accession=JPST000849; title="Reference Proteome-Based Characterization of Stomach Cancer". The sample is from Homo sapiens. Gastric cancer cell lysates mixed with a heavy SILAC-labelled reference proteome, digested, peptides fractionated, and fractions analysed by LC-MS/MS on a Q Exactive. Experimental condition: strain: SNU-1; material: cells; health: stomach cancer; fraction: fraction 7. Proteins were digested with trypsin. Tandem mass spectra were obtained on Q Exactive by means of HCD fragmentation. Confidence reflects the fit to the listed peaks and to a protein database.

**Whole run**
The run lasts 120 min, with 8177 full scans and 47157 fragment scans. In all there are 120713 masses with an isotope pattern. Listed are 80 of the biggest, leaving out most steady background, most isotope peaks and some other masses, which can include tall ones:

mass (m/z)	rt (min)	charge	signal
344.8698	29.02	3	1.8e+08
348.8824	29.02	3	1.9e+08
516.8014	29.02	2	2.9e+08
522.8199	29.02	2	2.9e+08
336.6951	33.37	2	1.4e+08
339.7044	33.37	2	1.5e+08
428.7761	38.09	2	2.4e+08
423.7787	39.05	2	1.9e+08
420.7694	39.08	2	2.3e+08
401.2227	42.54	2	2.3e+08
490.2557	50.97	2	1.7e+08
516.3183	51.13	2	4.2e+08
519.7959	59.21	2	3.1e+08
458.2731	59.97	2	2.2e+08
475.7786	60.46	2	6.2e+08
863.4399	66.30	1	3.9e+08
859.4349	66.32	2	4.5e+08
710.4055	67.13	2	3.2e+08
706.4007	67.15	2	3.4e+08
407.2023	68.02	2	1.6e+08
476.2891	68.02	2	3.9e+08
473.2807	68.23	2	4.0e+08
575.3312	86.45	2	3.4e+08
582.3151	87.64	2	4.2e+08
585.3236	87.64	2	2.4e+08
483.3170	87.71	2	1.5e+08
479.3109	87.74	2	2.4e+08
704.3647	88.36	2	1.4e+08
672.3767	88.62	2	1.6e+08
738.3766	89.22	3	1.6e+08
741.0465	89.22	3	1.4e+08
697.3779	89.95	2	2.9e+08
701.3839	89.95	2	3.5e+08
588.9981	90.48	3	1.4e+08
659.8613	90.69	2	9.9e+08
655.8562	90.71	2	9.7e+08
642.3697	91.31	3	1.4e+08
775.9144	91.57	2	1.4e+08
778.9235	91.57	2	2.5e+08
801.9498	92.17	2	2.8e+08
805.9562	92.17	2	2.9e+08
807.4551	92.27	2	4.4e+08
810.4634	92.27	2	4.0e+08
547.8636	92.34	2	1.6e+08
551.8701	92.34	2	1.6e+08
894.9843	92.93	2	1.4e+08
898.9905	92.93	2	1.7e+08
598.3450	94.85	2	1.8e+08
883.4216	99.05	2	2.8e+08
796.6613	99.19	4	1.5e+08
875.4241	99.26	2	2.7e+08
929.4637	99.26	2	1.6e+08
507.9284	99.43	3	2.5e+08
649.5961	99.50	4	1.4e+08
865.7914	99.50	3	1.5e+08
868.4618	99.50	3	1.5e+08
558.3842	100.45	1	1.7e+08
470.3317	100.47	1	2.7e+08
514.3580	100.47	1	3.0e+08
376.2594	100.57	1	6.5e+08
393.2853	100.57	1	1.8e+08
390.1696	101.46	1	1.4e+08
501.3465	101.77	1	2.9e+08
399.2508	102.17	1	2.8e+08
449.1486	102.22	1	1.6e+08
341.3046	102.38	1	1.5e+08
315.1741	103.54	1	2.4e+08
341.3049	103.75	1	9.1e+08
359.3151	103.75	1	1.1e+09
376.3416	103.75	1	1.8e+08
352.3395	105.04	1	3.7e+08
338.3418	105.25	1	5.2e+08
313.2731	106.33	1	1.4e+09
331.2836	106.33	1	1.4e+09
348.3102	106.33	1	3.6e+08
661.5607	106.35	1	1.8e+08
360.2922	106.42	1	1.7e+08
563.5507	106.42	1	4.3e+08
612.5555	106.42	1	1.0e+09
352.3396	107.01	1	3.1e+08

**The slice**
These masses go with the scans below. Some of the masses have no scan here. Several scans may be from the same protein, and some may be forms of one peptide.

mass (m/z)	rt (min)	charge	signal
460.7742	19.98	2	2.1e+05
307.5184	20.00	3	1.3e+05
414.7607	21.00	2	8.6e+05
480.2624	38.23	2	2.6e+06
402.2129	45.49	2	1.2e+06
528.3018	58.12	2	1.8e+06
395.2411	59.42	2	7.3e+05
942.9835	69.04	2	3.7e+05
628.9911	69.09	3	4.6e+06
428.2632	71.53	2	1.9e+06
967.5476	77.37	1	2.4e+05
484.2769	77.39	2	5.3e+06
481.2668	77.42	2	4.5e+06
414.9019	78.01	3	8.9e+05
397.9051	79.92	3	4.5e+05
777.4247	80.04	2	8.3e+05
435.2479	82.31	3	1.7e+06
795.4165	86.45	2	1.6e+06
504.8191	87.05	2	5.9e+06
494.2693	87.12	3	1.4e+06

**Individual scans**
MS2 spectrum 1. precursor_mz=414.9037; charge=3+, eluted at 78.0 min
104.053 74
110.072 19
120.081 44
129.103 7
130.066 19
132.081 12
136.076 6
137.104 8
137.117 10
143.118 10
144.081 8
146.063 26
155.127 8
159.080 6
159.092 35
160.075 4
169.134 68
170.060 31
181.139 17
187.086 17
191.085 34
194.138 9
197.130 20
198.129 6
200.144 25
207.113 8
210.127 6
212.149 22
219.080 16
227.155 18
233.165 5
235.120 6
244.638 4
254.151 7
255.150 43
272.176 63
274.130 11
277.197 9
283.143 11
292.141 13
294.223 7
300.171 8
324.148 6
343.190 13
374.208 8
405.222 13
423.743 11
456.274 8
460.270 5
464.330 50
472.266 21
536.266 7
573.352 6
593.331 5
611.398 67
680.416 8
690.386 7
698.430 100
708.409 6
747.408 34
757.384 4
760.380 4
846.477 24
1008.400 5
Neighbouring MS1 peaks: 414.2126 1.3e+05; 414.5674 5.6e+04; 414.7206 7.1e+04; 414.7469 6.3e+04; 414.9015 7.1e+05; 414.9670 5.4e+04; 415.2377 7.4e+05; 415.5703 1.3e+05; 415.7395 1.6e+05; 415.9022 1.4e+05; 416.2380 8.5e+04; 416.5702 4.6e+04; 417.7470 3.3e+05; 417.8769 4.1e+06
Top hit: WLPVGPHIMGK[Label:13C(6)15N(2)]
Reliability: confident
From: Thiol S-methyltransferase TMT1B (TMT1B, Q6UX53)
Fragment ions: {"y1 +K[Label:13C(6)15N(2)]": 155.127, "y2 +G": 212.149, "y3 +M": 343.190, "y4 +I": 456.274, "y5 +H": 593.331, "y6 +P": 690.386, "y7 +G": 747.408, "y7(2+)": 374.208, "y8 +V": 846.477, "y8(2+)": 423.743, "y9(2+) +P": 472.266, "b2 +WL": 300.171, "y1-18": 137.117, "y2-18": 194.138, "a2": 272.176, "int PVG": 254.151, "int GPH": 292.141, "int GPHI": 405.222, "int PHIMG": 536.266, "Imm-M": 104.053, "Imm-H": 110.072, "Imm-W": 159.092}

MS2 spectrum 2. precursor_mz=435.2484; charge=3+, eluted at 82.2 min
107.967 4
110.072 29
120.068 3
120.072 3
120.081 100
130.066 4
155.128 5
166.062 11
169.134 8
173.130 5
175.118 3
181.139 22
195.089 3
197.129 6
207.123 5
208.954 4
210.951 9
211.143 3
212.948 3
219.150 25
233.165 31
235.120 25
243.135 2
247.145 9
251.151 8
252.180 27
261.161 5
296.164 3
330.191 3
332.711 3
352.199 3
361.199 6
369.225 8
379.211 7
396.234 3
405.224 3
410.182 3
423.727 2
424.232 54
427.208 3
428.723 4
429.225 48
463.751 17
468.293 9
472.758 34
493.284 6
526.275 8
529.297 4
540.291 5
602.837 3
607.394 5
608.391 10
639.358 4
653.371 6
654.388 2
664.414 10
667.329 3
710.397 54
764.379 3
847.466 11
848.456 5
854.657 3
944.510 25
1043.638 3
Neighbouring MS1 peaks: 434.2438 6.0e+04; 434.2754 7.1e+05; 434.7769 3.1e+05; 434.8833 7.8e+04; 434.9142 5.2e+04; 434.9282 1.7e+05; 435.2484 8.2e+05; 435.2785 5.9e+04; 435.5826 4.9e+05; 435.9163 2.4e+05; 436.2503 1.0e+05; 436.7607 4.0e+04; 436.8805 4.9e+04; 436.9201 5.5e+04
Top hit: VFIPHGLIMDR[Label:13C(6)]
Reliability: confident
From: Hypoxanthine-guanine phosphoribosyltransferase (HPRT1, P00492)
Fragment ions: {"y1 +R[Label:13C(6)]": 181.139, "y2 +D": 296.164, "y3 +M": 427.208, "y4 +I": 540.291, "y5 +L": 653.371, "y6 +G": 710.397, "y7 +H": 847.466, "y7(2+)": 424.232, "y8 +P": 944.510, "y8(2+)": 472.758, "y9(2+) +I": 529.297, "y10(2+) +F": 602.837, "b2 +VF": 247.145, "y3-17": 410.182, "y8-18(2+)": 463.751, "a2": 219.150, "int HG": 195.089, "int PH-28": 207.123, "int IP": 211.143, "int FI-28": 233.165, "int PH": 235.120, "int FI": 261.161, "int IPHG": 405.224, "Imm-H": 110.072, "Imm-F": 120.081}

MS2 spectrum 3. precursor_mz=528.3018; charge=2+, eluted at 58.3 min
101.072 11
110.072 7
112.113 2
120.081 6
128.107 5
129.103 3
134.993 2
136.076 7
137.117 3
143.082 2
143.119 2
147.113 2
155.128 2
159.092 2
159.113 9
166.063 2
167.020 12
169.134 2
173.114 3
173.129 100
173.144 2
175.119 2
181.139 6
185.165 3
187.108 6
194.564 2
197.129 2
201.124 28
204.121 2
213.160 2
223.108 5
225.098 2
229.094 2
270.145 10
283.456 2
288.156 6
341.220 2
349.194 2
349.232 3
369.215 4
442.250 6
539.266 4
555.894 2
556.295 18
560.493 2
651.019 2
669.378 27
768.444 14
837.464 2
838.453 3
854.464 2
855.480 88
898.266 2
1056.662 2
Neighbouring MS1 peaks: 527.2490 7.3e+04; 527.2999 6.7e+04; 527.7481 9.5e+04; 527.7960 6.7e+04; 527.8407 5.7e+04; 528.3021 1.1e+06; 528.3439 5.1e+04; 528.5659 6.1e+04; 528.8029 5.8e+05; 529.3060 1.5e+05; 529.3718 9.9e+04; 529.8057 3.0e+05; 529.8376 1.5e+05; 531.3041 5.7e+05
Top hit: TVSVLNGGFR[Label:13C(6)]
Reliability: confident
From: Thiosulfate sulfurtransferase (TST, Q16762)
Fragment ions: {"y1 +R[Label:13C(6)]": 181.139, "y4 +GGF": 442.250, "y5 +N": 556.295, "y6 +L": 669.378, "y7 +V": 768.444, "y8 +S": 855.480, "b2 +TV": 201.124, "b3 +S": 288.156, "y5-17": 539.266, "y8-18": 837.464, "y8-17": 838.453, "b3-18": 270.145, "b4-18": 369.215, "a2": 173.129, "int VS-28": 159.113, "int VL-28": 185.165, "int VS": 187.108, "int VL": 213.160, "int NGG": 229.094, "Imm-F": 120.081}

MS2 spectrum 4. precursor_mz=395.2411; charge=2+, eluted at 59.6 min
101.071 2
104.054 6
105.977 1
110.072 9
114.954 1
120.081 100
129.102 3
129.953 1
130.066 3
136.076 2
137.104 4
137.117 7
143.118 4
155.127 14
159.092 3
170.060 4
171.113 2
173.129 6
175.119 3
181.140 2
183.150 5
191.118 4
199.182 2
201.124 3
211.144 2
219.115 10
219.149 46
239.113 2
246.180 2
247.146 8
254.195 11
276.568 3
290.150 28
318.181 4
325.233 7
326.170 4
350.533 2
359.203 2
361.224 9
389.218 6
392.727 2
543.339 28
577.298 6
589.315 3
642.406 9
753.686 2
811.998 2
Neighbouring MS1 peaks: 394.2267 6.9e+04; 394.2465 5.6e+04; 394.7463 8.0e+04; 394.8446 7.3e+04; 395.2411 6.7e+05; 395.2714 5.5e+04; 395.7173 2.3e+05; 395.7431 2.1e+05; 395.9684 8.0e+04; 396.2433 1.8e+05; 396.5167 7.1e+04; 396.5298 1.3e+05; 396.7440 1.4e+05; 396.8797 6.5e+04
Top hit: FVFAAVK[Label:13C(6)15N(2)]
Reliability: confident
From: Guanine nucleotide-binding protein subunit alpha-11 (GNA11, P29992) (or a close relative)
Fragment ions: {"y1 +K[Label:13C(6)15N(2)]": 155.127, "y2 +V": 254.195, "y3 +A": 325.233, "y5 +FA": 543.339, "y6 +V": 642.406, "b2 +FV": 247.146, "y1-18": 137.117, "a2": 219.149, "int AV-28": 143.118, "int AV": 171.113, "int FA-28": 191.118, "int FA": 219.115, "int FAA": 290.150, "int VFA": 318.181, "int VFAA": 389.218, "Imm-F": 120.081}

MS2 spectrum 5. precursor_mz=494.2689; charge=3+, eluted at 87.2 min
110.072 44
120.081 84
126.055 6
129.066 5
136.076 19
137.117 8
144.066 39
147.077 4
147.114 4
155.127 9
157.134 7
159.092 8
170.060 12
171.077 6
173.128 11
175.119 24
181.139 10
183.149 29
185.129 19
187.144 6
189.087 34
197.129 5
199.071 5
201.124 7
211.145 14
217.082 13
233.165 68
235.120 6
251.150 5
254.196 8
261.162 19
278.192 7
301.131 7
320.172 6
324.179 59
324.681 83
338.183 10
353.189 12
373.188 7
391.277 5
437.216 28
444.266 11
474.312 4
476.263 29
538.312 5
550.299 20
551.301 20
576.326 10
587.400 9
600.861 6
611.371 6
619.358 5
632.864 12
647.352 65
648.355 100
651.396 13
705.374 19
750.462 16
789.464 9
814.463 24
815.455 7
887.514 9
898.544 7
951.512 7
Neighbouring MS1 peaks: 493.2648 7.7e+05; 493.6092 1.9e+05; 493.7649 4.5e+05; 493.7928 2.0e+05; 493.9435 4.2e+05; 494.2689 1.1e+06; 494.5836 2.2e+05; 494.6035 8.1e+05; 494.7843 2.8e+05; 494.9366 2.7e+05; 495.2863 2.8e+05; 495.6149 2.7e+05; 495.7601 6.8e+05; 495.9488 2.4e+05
Top hit: DTLSIHYLM[Oxidation]LPR[Label:13C(6)]
Reliability: confident
From: Isoleucine--tRNA ligase, cytoplasmic (IARS1, P41252)
Fragment ions: {"y1 +R[Label:13C(6)]": 181.139, "y2 +P": 278.192, "y3 +L": 391.277, "y4 +M[Oxidation]": 538.312, "y5 +L": 651.396, "y6 +Y": 814.463, "y7 +H": 951.512, "y7(2+)": 476.263, "y9(2+) +SI": 576.326, "y10(2+) +L": 632.864, "b2 +DT": 217.082, "y4-64": 474.312, "y5-64": 587.400, "y6-64": 750.462, "y7-64(2+)": 444.266, "y10-64(2+)": 600.861, "b2-18": 199.071, "a2": 189.087, "int SIH-18": 320.172, "int SIH": 338.183, "Imm-H": 110.072, "Imm-Y": 136.076}

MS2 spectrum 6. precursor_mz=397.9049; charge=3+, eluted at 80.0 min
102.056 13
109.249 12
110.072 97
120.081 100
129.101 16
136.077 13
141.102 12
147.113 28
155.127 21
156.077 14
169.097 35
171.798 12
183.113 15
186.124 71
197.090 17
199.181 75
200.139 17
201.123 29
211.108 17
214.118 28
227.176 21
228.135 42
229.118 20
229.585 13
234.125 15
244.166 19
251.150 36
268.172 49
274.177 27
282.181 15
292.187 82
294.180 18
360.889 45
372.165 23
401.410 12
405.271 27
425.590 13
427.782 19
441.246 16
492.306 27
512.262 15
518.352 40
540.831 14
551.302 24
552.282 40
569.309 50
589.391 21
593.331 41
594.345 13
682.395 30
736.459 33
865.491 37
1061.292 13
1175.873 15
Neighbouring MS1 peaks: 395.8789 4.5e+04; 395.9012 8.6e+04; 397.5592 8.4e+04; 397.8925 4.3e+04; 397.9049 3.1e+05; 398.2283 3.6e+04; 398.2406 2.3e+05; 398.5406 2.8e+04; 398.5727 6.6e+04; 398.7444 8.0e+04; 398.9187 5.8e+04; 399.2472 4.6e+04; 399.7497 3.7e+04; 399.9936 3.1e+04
Top hit: LNVEFALIHK[Label:13C(6)15N(2)]
Reliability: confident
From: Ribose-phosphate pyrophosphokinase 2 (PRPS2, P11908)
Fragment ions: {"y1 +K[Label:13C(6)15N(2)]": 155.127, "y2 +H": 292.187, "y3 +I": 405.271, "y4 +L": 518.352, "y5 +A": 589.391, "y6 +F": 736.459, "y7 +E": 865.491, "b2 +LN": 228.135, "y2-18": 274.177, "b2-17": 211.108, "a2": 200.139, "Imm-E": 102.056, "Imm-H": 110.072, "Imm-F": 120.081}

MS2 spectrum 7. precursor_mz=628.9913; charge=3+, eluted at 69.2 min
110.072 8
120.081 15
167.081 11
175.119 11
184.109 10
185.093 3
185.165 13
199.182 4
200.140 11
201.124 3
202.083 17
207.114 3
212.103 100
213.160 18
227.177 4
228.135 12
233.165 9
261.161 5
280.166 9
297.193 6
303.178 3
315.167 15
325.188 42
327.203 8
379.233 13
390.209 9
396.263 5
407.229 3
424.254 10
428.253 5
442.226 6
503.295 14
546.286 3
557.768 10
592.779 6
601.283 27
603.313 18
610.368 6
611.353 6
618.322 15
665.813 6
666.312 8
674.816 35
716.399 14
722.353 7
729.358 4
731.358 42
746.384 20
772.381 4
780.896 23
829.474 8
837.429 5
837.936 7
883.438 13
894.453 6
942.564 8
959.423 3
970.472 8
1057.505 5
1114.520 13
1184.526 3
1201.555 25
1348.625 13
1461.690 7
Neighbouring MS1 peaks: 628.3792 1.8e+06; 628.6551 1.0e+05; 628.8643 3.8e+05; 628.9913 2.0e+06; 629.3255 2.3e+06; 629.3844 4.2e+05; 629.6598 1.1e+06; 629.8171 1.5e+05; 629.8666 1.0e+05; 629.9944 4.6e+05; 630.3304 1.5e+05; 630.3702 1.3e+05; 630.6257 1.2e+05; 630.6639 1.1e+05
Top hit: PNIVLFSGSSHQDLSQR
Reliability: confident
From: Ribose-phosphate pyrophosphokinase 2 (PRPS2, P11908)
Fragment ions: {"y1 +R": 175.119, "y2 +Q": 303.178, "y3 +S": 390.209, "y4 +L": 503.295, "y5 +D": 618.322, "y6 +Q": 746.384, "y7 +H": 883.438, "y7(2+)": 442.226, "y8 +S": 970.472, "y9 +S": 1057.505, "y10 +G": 1114.520, "y10(2+)": 557.768, "y11 +S": 1201.555, "y11(2+)": 601.283, "y12 +F": 1348.625, "y12(2+)": 674.816, "y13(2+) +L": 731.358, "y14(2+) +V": 780.896, "y15(2+) +I": 837.429, "y16(2+) +N": 894.453, "b2 +PN": 212.103, "b3 +I": 325.188, "b4 +V": 424.254, "y6-17": 729.358, "y11-17": 1184.526, "y12-18(2+)": 665.813, "y13-18(2+)": 722.353, "y14-17(2+)": 772.381, "b4-17": 407.229, "a2": 184.109, "a3": 297.193, "a4": 396.263, "int IV-28": 185.165, "int NI-28": 200.140, "int LS": 201.124, "int IV": 213.160, "int NI": 228.135, "int LF-28": 233.165, "int LF": 261.161, "int NIV": 327.203, "Imm-H": 110.072, "Imm-F": 120.081, "y12-18(2+)+i": 666.312, "y15(2+)+i": 837.936}
Apparently also in the isolation window: SNILLLGPTGSGK [z=2] - b2 202.083, b3 315.167, b4 428.253, y6 546.286, y7 603.313, y8 716.399, y9 829.474, y10 942.564

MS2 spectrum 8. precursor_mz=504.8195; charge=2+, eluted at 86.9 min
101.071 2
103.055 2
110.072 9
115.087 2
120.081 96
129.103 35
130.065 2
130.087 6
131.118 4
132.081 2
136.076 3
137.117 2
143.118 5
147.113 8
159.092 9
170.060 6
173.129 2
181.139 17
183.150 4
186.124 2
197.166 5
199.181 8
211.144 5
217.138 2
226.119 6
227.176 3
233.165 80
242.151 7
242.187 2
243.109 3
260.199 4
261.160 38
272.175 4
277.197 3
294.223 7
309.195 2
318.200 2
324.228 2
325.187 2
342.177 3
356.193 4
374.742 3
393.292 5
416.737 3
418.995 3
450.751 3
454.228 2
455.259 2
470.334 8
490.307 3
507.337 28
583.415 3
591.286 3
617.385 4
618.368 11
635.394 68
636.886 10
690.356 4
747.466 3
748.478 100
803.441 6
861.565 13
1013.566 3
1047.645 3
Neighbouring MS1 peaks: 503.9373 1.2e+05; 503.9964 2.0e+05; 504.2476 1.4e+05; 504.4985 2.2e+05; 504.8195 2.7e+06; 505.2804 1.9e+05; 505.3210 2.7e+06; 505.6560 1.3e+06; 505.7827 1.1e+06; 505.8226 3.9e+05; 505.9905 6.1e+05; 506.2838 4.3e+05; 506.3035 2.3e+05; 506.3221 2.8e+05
Top hit: FLIQNVLR[Label:13C(6)]
Reliability: confident
From: Isoleucine--tRNA ligase, cytoplasmic (IARS1, P41252)
Fragment ions: {"y1 +R[Label:13C(6)]": 181.139, "y2 +L": 294.223, "y3 +V": 393.292, "y4 +N": 507.337, "y5 +Q": 635.394, "y5(2+)": 318.200, "y6 +I": 748.478, "y6(2+)": 374.742, "y7 +L": 861.565, "b2 +FL": 261.160, "y2-17": 277.197, "y4-17": 490.307, "y5-17": 618.368, "a2": 233.165, "int LI-28": 199.181, "int LI": 227.176, "int IQ": 242.151, "int QN": 243.109, "int QNV": 342.177, "int IQN": 356.193, "int IQNV": 455.259, "Imm-Q": 101.071, "Imm-F": 120.081}

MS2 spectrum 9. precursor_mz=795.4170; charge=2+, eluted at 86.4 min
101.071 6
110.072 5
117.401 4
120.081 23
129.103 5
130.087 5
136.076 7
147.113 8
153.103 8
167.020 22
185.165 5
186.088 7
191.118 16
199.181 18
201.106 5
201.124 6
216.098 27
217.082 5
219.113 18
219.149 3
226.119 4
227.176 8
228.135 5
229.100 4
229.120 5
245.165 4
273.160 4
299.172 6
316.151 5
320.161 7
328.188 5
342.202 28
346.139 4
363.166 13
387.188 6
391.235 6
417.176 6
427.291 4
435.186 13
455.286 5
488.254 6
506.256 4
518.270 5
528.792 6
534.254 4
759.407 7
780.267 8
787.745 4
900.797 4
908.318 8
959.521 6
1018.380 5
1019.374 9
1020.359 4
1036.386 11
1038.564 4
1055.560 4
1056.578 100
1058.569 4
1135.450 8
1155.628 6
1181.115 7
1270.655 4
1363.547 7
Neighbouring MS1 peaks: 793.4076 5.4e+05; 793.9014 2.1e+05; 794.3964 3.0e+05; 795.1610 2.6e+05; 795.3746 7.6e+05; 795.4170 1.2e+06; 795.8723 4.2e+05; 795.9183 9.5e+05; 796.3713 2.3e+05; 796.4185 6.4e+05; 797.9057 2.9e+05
Top hit: AFTDVPSIQIYSSR[Label:13C(6)]
Reliability: confident
From: CLIP-associating protein 2 (CLASP2, O75122)
Fragment ions: {"y4": 518.270, "y6 +QI": 759.407, "y8 +SI": 959.521, "y9 +P": 1056.578, "y9(2+)": 528.792, "y10 +V": 1155.628, "y11 +D": 1270.655, "b2 +AF": 219.113, "b3 +T": 320.161, "b4 +D": 435.186, "b5 +V": 534.254, "y9-18": 1038.564, "b2-18": 201.106, "b4-18": 417.176, "a2": 191.118, "a5": 506.256, "int SI": 201.124, "int TD": 217.082, "int TDV": 316.151, "Imm-Q": 101.071, "Imm-F": 120.081, "Imm-Y": 136.076}

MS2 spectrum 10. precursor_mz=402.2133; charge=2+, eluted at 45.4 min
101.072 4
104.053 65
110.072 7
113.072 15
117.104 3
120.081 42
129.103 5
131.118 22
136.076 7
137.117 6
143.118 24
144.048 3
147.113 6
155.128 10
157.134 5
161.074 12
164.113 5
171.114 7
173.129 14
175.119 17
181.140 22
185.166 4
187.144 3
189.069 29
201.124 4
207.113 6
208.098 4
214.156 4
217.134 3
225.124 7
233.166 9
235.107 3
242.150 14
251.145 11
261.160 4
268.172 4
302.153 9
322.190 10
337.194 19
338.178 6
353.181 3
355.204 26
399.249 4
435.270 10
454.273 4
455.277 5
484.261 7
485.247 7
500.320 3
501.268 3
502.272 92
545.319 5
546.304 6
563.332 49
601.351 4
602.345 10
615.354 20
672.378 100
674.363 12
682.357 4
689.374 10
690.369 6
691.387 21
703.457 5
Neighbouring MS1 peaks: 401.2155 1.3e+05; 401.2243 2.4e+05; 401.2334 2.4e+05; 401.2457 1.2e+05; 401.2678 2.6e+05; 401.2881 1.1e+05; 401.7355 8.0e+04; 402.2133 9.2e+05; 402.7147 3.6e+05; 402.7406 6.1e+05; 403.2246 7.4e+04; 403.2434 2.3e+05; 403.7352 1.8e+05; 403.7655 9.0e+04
Top hit: MGLAGAAGR
Reliability: fairly confident
From: Nectin-1 (NECTIN1, Q15223)
Fragment ions: {"y1 +R": 175.119, "y6": 502.272, "y7 +L": 615.354, "y8 +G": 672.378, "b2 +MG": 189.069, "b3 +L": 302.153, "y6-17": 485.247, "a2": 161.074, "int GL-28": 143.118, "int GL": 171.114, "int GLA": 242.150, "Imm-M": 104.053}

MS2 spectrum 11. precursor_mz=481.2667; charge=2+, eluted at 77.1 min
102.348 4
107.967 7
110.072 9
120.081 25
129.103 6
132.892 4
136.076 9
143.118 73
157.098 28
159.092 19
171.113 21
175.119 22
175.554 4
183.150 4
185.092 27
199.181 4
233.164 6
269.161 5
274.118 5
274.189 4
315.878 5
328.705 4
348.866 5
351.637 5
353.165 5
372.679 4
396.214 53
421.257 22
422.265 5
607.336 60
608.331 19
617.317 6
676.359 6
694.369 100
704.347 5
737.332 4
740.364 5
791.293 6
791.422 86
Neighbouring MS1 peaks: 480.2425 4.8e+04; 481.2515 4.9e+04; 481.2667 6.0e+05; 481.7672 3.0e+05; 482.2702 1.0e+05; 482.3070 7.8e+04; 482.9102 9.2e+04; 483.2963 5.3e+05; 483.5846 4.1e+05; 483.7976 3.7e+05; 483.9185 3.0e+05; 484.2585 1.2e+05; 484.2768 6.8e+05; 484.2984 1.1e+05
Top hit: AVPSWFVR
Reliability: confident
From: Isoleucine--tRNA ligase, cytoplasmic (IARS1, P41252)
Fragment ions: {"y1 +R": 175.119, "y2 +V": 274.189, "y3 +F": 421.257, "y4 +W": 607.336, "y5 +S": 694.369, "y6 +P": 791.422, "y6(2+)": 396.214, "b2 +AV": 171.113, "y5-18": 676.359, "a2": 143.118, "int PS-28": 157.098, "int PS": 185.092, "int SW": 274.118, "Imm-F": 120.081, "Imm-W": 159.092}

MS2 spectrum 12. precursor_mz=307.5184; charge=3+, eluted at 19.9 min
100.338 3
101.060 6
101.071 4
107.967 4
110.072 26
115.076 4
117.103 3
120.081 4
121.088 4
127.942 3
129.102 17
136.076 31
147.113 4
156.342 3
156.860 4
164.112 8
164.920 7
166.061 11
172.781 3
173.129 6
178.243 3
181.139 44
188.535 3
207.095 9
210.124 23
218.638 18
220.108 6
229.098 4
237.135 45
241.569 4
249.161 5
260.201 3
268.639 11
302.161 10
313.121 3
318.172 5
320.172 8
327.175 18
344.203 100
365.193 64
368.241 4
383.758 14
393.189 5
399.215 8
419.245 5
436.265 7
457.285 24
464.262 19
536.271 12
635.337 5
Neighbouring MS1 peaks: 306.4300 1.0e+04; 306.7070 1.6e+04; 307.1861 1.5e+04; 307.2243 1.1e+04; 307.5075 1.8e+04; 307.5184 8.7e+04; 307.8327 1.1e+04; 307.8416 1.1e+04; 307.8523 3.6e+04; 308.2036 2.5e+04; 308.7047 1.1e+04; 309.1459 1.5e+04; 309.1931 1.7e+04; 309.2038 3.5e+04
Top hit: VHQVLYR[Label:13C(6)]
Reliability: confident
From: Thiosulfate sulfurtransferase (TST, Q16762)
Fragment ions: {"y1 +R[Label:13C(6)]": 181.139, "y2 +Y": 344.203, "y3 +L": 457.285, "b2 +VH": 237.135, "b3 +Q": 365.193, "b4 +V": 464.262, "y1-17": 164.112, "y2-17": 327.175, "a4": 436.265, "Imm-Q": 101.071, "Imm-H": 110.072, "Imm-Y": 136.076}

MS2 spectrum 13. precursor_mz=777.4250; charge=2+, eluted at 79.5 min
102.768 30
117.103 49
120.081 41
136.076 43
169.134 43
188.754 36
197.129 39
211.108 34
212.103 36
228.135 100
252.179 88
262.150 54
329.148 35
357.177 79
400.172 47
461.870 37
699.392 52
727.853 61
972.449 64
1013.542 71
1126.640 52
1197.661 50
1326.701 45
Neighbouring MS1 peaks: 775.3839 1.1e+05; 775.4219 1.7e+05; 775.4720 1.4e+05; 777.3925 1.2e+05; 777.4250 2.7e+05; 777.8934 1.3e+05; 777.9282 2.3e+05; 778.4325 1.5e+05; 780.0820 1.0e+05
Top hit: VQEAINSLGGSVFPK[Label:13C(6)15N(2)]
Reliability: fairly confident
From: Translation initiation factor eIF2 assembly protein (CDC123, O75794)
Fragment ions: {"y2 +PK[Label:13C(6)15N(2)]": 252.179, "y7": 699.392, "y10 +NSL": 1013.542, "y11 +I": 1126.640, "y12 +A": 1197.661, "y13 +E": 1326.701, "b2 +VQ": 228.135, "b3 +E": 357.177, "b2-17": 211.108, "int QEA": 329.148, "Imm-F": 120.081}

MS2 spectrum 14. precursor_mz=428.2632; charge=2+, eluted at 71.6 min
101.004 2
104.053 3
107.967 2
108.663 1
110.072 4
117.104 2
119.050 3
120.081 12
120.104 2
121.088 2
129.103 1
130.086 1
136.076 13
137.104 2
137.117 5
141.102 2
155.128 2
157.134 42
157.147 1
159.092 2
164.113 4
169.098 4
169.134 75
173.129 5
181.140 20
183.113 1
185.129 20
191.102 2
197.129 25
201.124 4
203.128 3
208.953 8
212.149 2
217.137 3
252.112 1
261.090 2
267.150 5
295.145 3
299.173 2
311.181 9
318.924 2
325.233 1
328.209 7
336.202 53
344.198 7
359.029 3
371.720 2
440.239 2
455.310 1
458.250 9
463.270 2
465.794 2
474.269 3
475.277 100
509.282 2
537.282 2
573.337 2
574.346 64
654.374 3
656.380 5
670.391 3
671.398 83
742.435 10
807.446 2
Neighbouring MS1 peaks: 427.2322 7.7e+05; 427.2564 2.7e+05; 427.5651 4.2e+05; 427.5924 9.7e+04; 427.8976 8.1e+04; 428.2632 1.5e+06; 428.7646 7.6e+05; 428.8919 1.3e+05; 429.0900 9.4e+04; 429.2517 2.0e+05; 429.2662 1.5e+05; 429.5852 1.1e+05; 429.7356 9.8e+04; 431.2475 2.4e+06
Top hit: IAPVFFR[Label:13C(6)]
Reliability: confident
From: 3-hydroxyisobutyryl-CoA hydrolase, mitochondrial (HIBCH, Q6NVY1)
Fragment ions: {"y1 +R[Label:13C(6)]": 181.140, "y2 +F": 328.209, "y3 +F": 475.277, "y4 +V": 574.346, "y5 +P": 671.398, "y5(2+)": 336.202, "y6 +A": 742.435, "y6(2+)": 371.720, "b2 +IA": 185.129, "y1-17": 164.113, "y2-17": 311.181, "y3-17": 458.250, "y5-17": 654.374, "a2": 157.134, "int AP-28": 141.102, "int AP": 169.098, "int PV-28": 169.134, "int PV": 197.129, "int FF-28": 267.150, "int FF": 295.145, "int PVF": 344.198, "Imm-F": 120.081}

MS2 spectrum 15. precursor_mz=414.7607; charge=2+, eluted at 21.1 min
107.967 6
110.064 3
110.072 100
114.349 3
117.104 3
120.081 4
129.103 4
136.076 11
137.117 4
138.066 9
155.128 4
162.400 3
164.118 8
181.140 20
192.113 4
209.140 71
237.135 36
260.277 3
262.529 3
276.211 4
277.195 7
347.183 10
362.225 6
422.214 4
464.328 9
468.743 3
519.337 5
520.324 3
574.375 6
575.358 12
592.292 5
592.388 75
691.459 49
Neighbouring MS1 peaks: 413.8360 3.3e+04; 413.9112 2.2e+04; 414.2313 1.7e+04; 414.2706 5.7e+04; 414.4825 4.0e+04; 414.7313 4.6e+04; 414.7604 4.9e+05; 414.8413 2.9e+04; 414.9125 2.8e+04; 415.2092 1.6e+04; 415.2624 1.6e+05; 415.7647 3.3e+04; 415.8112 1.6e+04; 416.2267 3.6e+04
Top hit: HVQGILR[Label:13C(6)]
Reliability: confident
From: Putative small nuclear ribonucleoprotein G-like protein 15 (SNRPGP15, A8MWD9) (or a close relative)
Fragment ions: {"y1 +R[Label:13C(6)]": 181.140, "y4 +GIL": 464.328, "y5 +Q": 592.388, "y6 +V": 691.459, "b2 +HV": 237.135, "b4 +QG": 422.214, "y2-18": 276.211, "y2-17": 277.195, "y5-17": 575.358, "b3-18": 347.183, "a2": 209.140, "Imm-H": 110.072}

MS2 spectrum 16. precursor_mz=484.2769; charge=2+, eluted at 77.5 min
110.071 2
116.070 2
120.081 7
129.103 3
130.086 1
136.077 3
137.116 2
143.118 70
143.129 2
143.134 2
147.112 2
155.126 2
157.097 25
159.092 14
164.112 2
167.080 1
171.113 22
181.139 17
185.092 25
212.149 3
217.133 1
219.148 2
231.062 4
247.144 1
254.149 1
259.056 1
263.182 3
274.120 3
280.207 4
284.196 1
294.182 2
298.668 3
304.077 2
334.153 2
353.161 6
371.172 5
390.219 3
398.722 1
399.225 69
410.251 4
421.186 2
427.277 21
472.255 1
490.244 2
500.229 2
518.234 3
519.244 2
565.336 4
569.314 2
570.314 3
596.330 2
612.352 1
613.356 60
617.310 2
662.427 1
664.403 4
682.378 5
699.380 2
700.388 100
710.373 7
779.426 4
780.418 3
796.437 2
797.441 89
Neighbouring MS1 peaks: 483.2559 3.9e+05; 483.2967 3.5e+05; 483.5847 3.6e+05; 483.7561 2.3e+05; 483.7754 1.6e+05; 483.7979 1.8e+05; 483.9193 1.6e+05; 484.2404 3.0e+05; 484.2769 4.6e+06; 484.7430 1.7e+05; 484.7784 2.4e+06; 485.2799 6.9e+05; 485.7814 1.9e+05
Against scan 11, the neutral mass is about 6.02 Da heavier. Recurring here: that scan's b2. Shifted by that mass: scan 11's y1 to 181.139, y2 to 280.207, y3 to 427.277, y4 to 613.356, y5 to 700.388.
Top hit: AVPSWFVR[Label:13C(6)]
Reliability: confident
From: Isoleucine--tRNA ligase, cytoplasmic (IARS1, P41252)
Fragment ions: {"y1 +R[Label:13C(6)]": 181.139, "y2 +V": 280.207, "y3 +F": 427.277, "y4 +W": 613.356, "y5 +S": 700.388, "y6 +P": 797.441, "y6(2+)": 399.225, "b2 +AV": 171.113, "y1-17": 164.112, "y2-17": 263.182, "y3-17": 410.251, "y4-17": 596.330, "y4-17(2+)": 298.668, "y5-18": 682.378, "y6-18": 779.426, "y6-17": 780.418, "y6-18(2+)": 390.219, "a2": 143.118, "int PS-28": 157.097, "int PS-18": 167.080, "int PS": 185.092, "int FV-28": 219.148, "int FV": 247.144, "int SW": 274.120, "int WF": 334.153, "int PSW-18": 353.161, "int PSW": 371.172, "int SWF": 421.186, "int PSWFV": 617.310, "Imm-F": 120.081, "Imm-W": 159.092}

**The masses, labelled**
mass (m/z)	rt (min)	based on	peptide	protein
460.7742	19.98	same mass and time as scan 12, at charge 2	VHQVLYR[Label:13C(6)]	TST
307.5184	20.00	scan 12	VHQVLYR[Label:13C(6)]	TST
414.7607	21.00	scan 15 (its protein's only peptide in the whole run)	HVQGILR[Label:13C(6)]	SNRPGP15 (or a close relative) (rests on one peptide)
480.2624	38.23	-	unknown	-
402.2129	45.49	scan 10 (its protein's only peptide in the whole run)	MGLAGAAGR	NECTIN1 (rests on one peptide)
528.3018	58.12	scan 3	TVSVLNGGFR[Label:13C(6)]	TST
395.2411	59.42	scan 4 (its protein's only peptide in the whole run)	FVFAAVK[Label:13C(6)15N(2)]	GNA11 (or a close relative) (rests on one peptide)
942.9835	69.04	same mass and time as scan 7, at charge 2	PNIVLFSGSSHQDLSQR	PRPS2
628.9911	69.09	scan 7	PNIVLFSGSSHQDLSQR	PRPS2
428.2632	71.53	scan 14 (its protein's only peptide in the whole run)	IAPVFFR[Label:13C(6)]	HIBCH (rests on one peptide)
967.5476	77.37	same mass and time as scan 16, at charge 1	AVPSWFVR[Label:13C(6)]	IARS1
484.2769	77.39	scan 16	AVPSWFVR[Label:13C(6)]	IARS1
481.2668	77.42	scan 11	AVPSWFVR	IARS1
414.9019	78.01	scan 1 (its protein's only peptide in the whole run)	WLPVGPHIMGK[Label:13C(6)15N(2)]	TMT1B (rests on one peptide)
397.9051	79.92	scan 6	LNVEFALIHK[Label:13C(6)15N(2)]	PRPS2
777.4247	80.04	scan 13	VQEAINSLGGSVFPK[Label:13C(6)15N(2)]	CDC123
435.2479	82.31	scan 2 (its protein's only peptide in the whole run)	VFIPHGLIMDR[Label:13C(6)]	HPRT1 (rests on one peptide)
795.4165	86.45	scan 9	AFTDVPSIQIYSSR[Label:13C(6)]	CLASP2
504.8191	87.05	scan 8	FLIQNVLR[Label:13C(6)]	IARS1
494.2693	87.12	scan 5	DTLSIHYLM[Oxidation]LPR[Label:13C(6)]	IARS1

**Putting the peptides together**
- Scans 3 and 12: 2 peptides of Thiosulfate sulfurtransferase (TST, Q16762). These scans cover residues 2-8 and 123-132 of its 297 residues.
- Scans 5, 8, 11 and 16: 3 peptides of Isoleucine--tRNA ligase, cytoplasmic (IARS1, P41252). These scans cover residues 411-418, 662-669 and 797-808 of its 1262 residues.
- Scans 6 and 7: 2 peptides of Ribose-phosphate pyrophosphokinase 2 (PRPS2, P11908). These scans cover residues 2-18 and 185-194 of its 318 residues.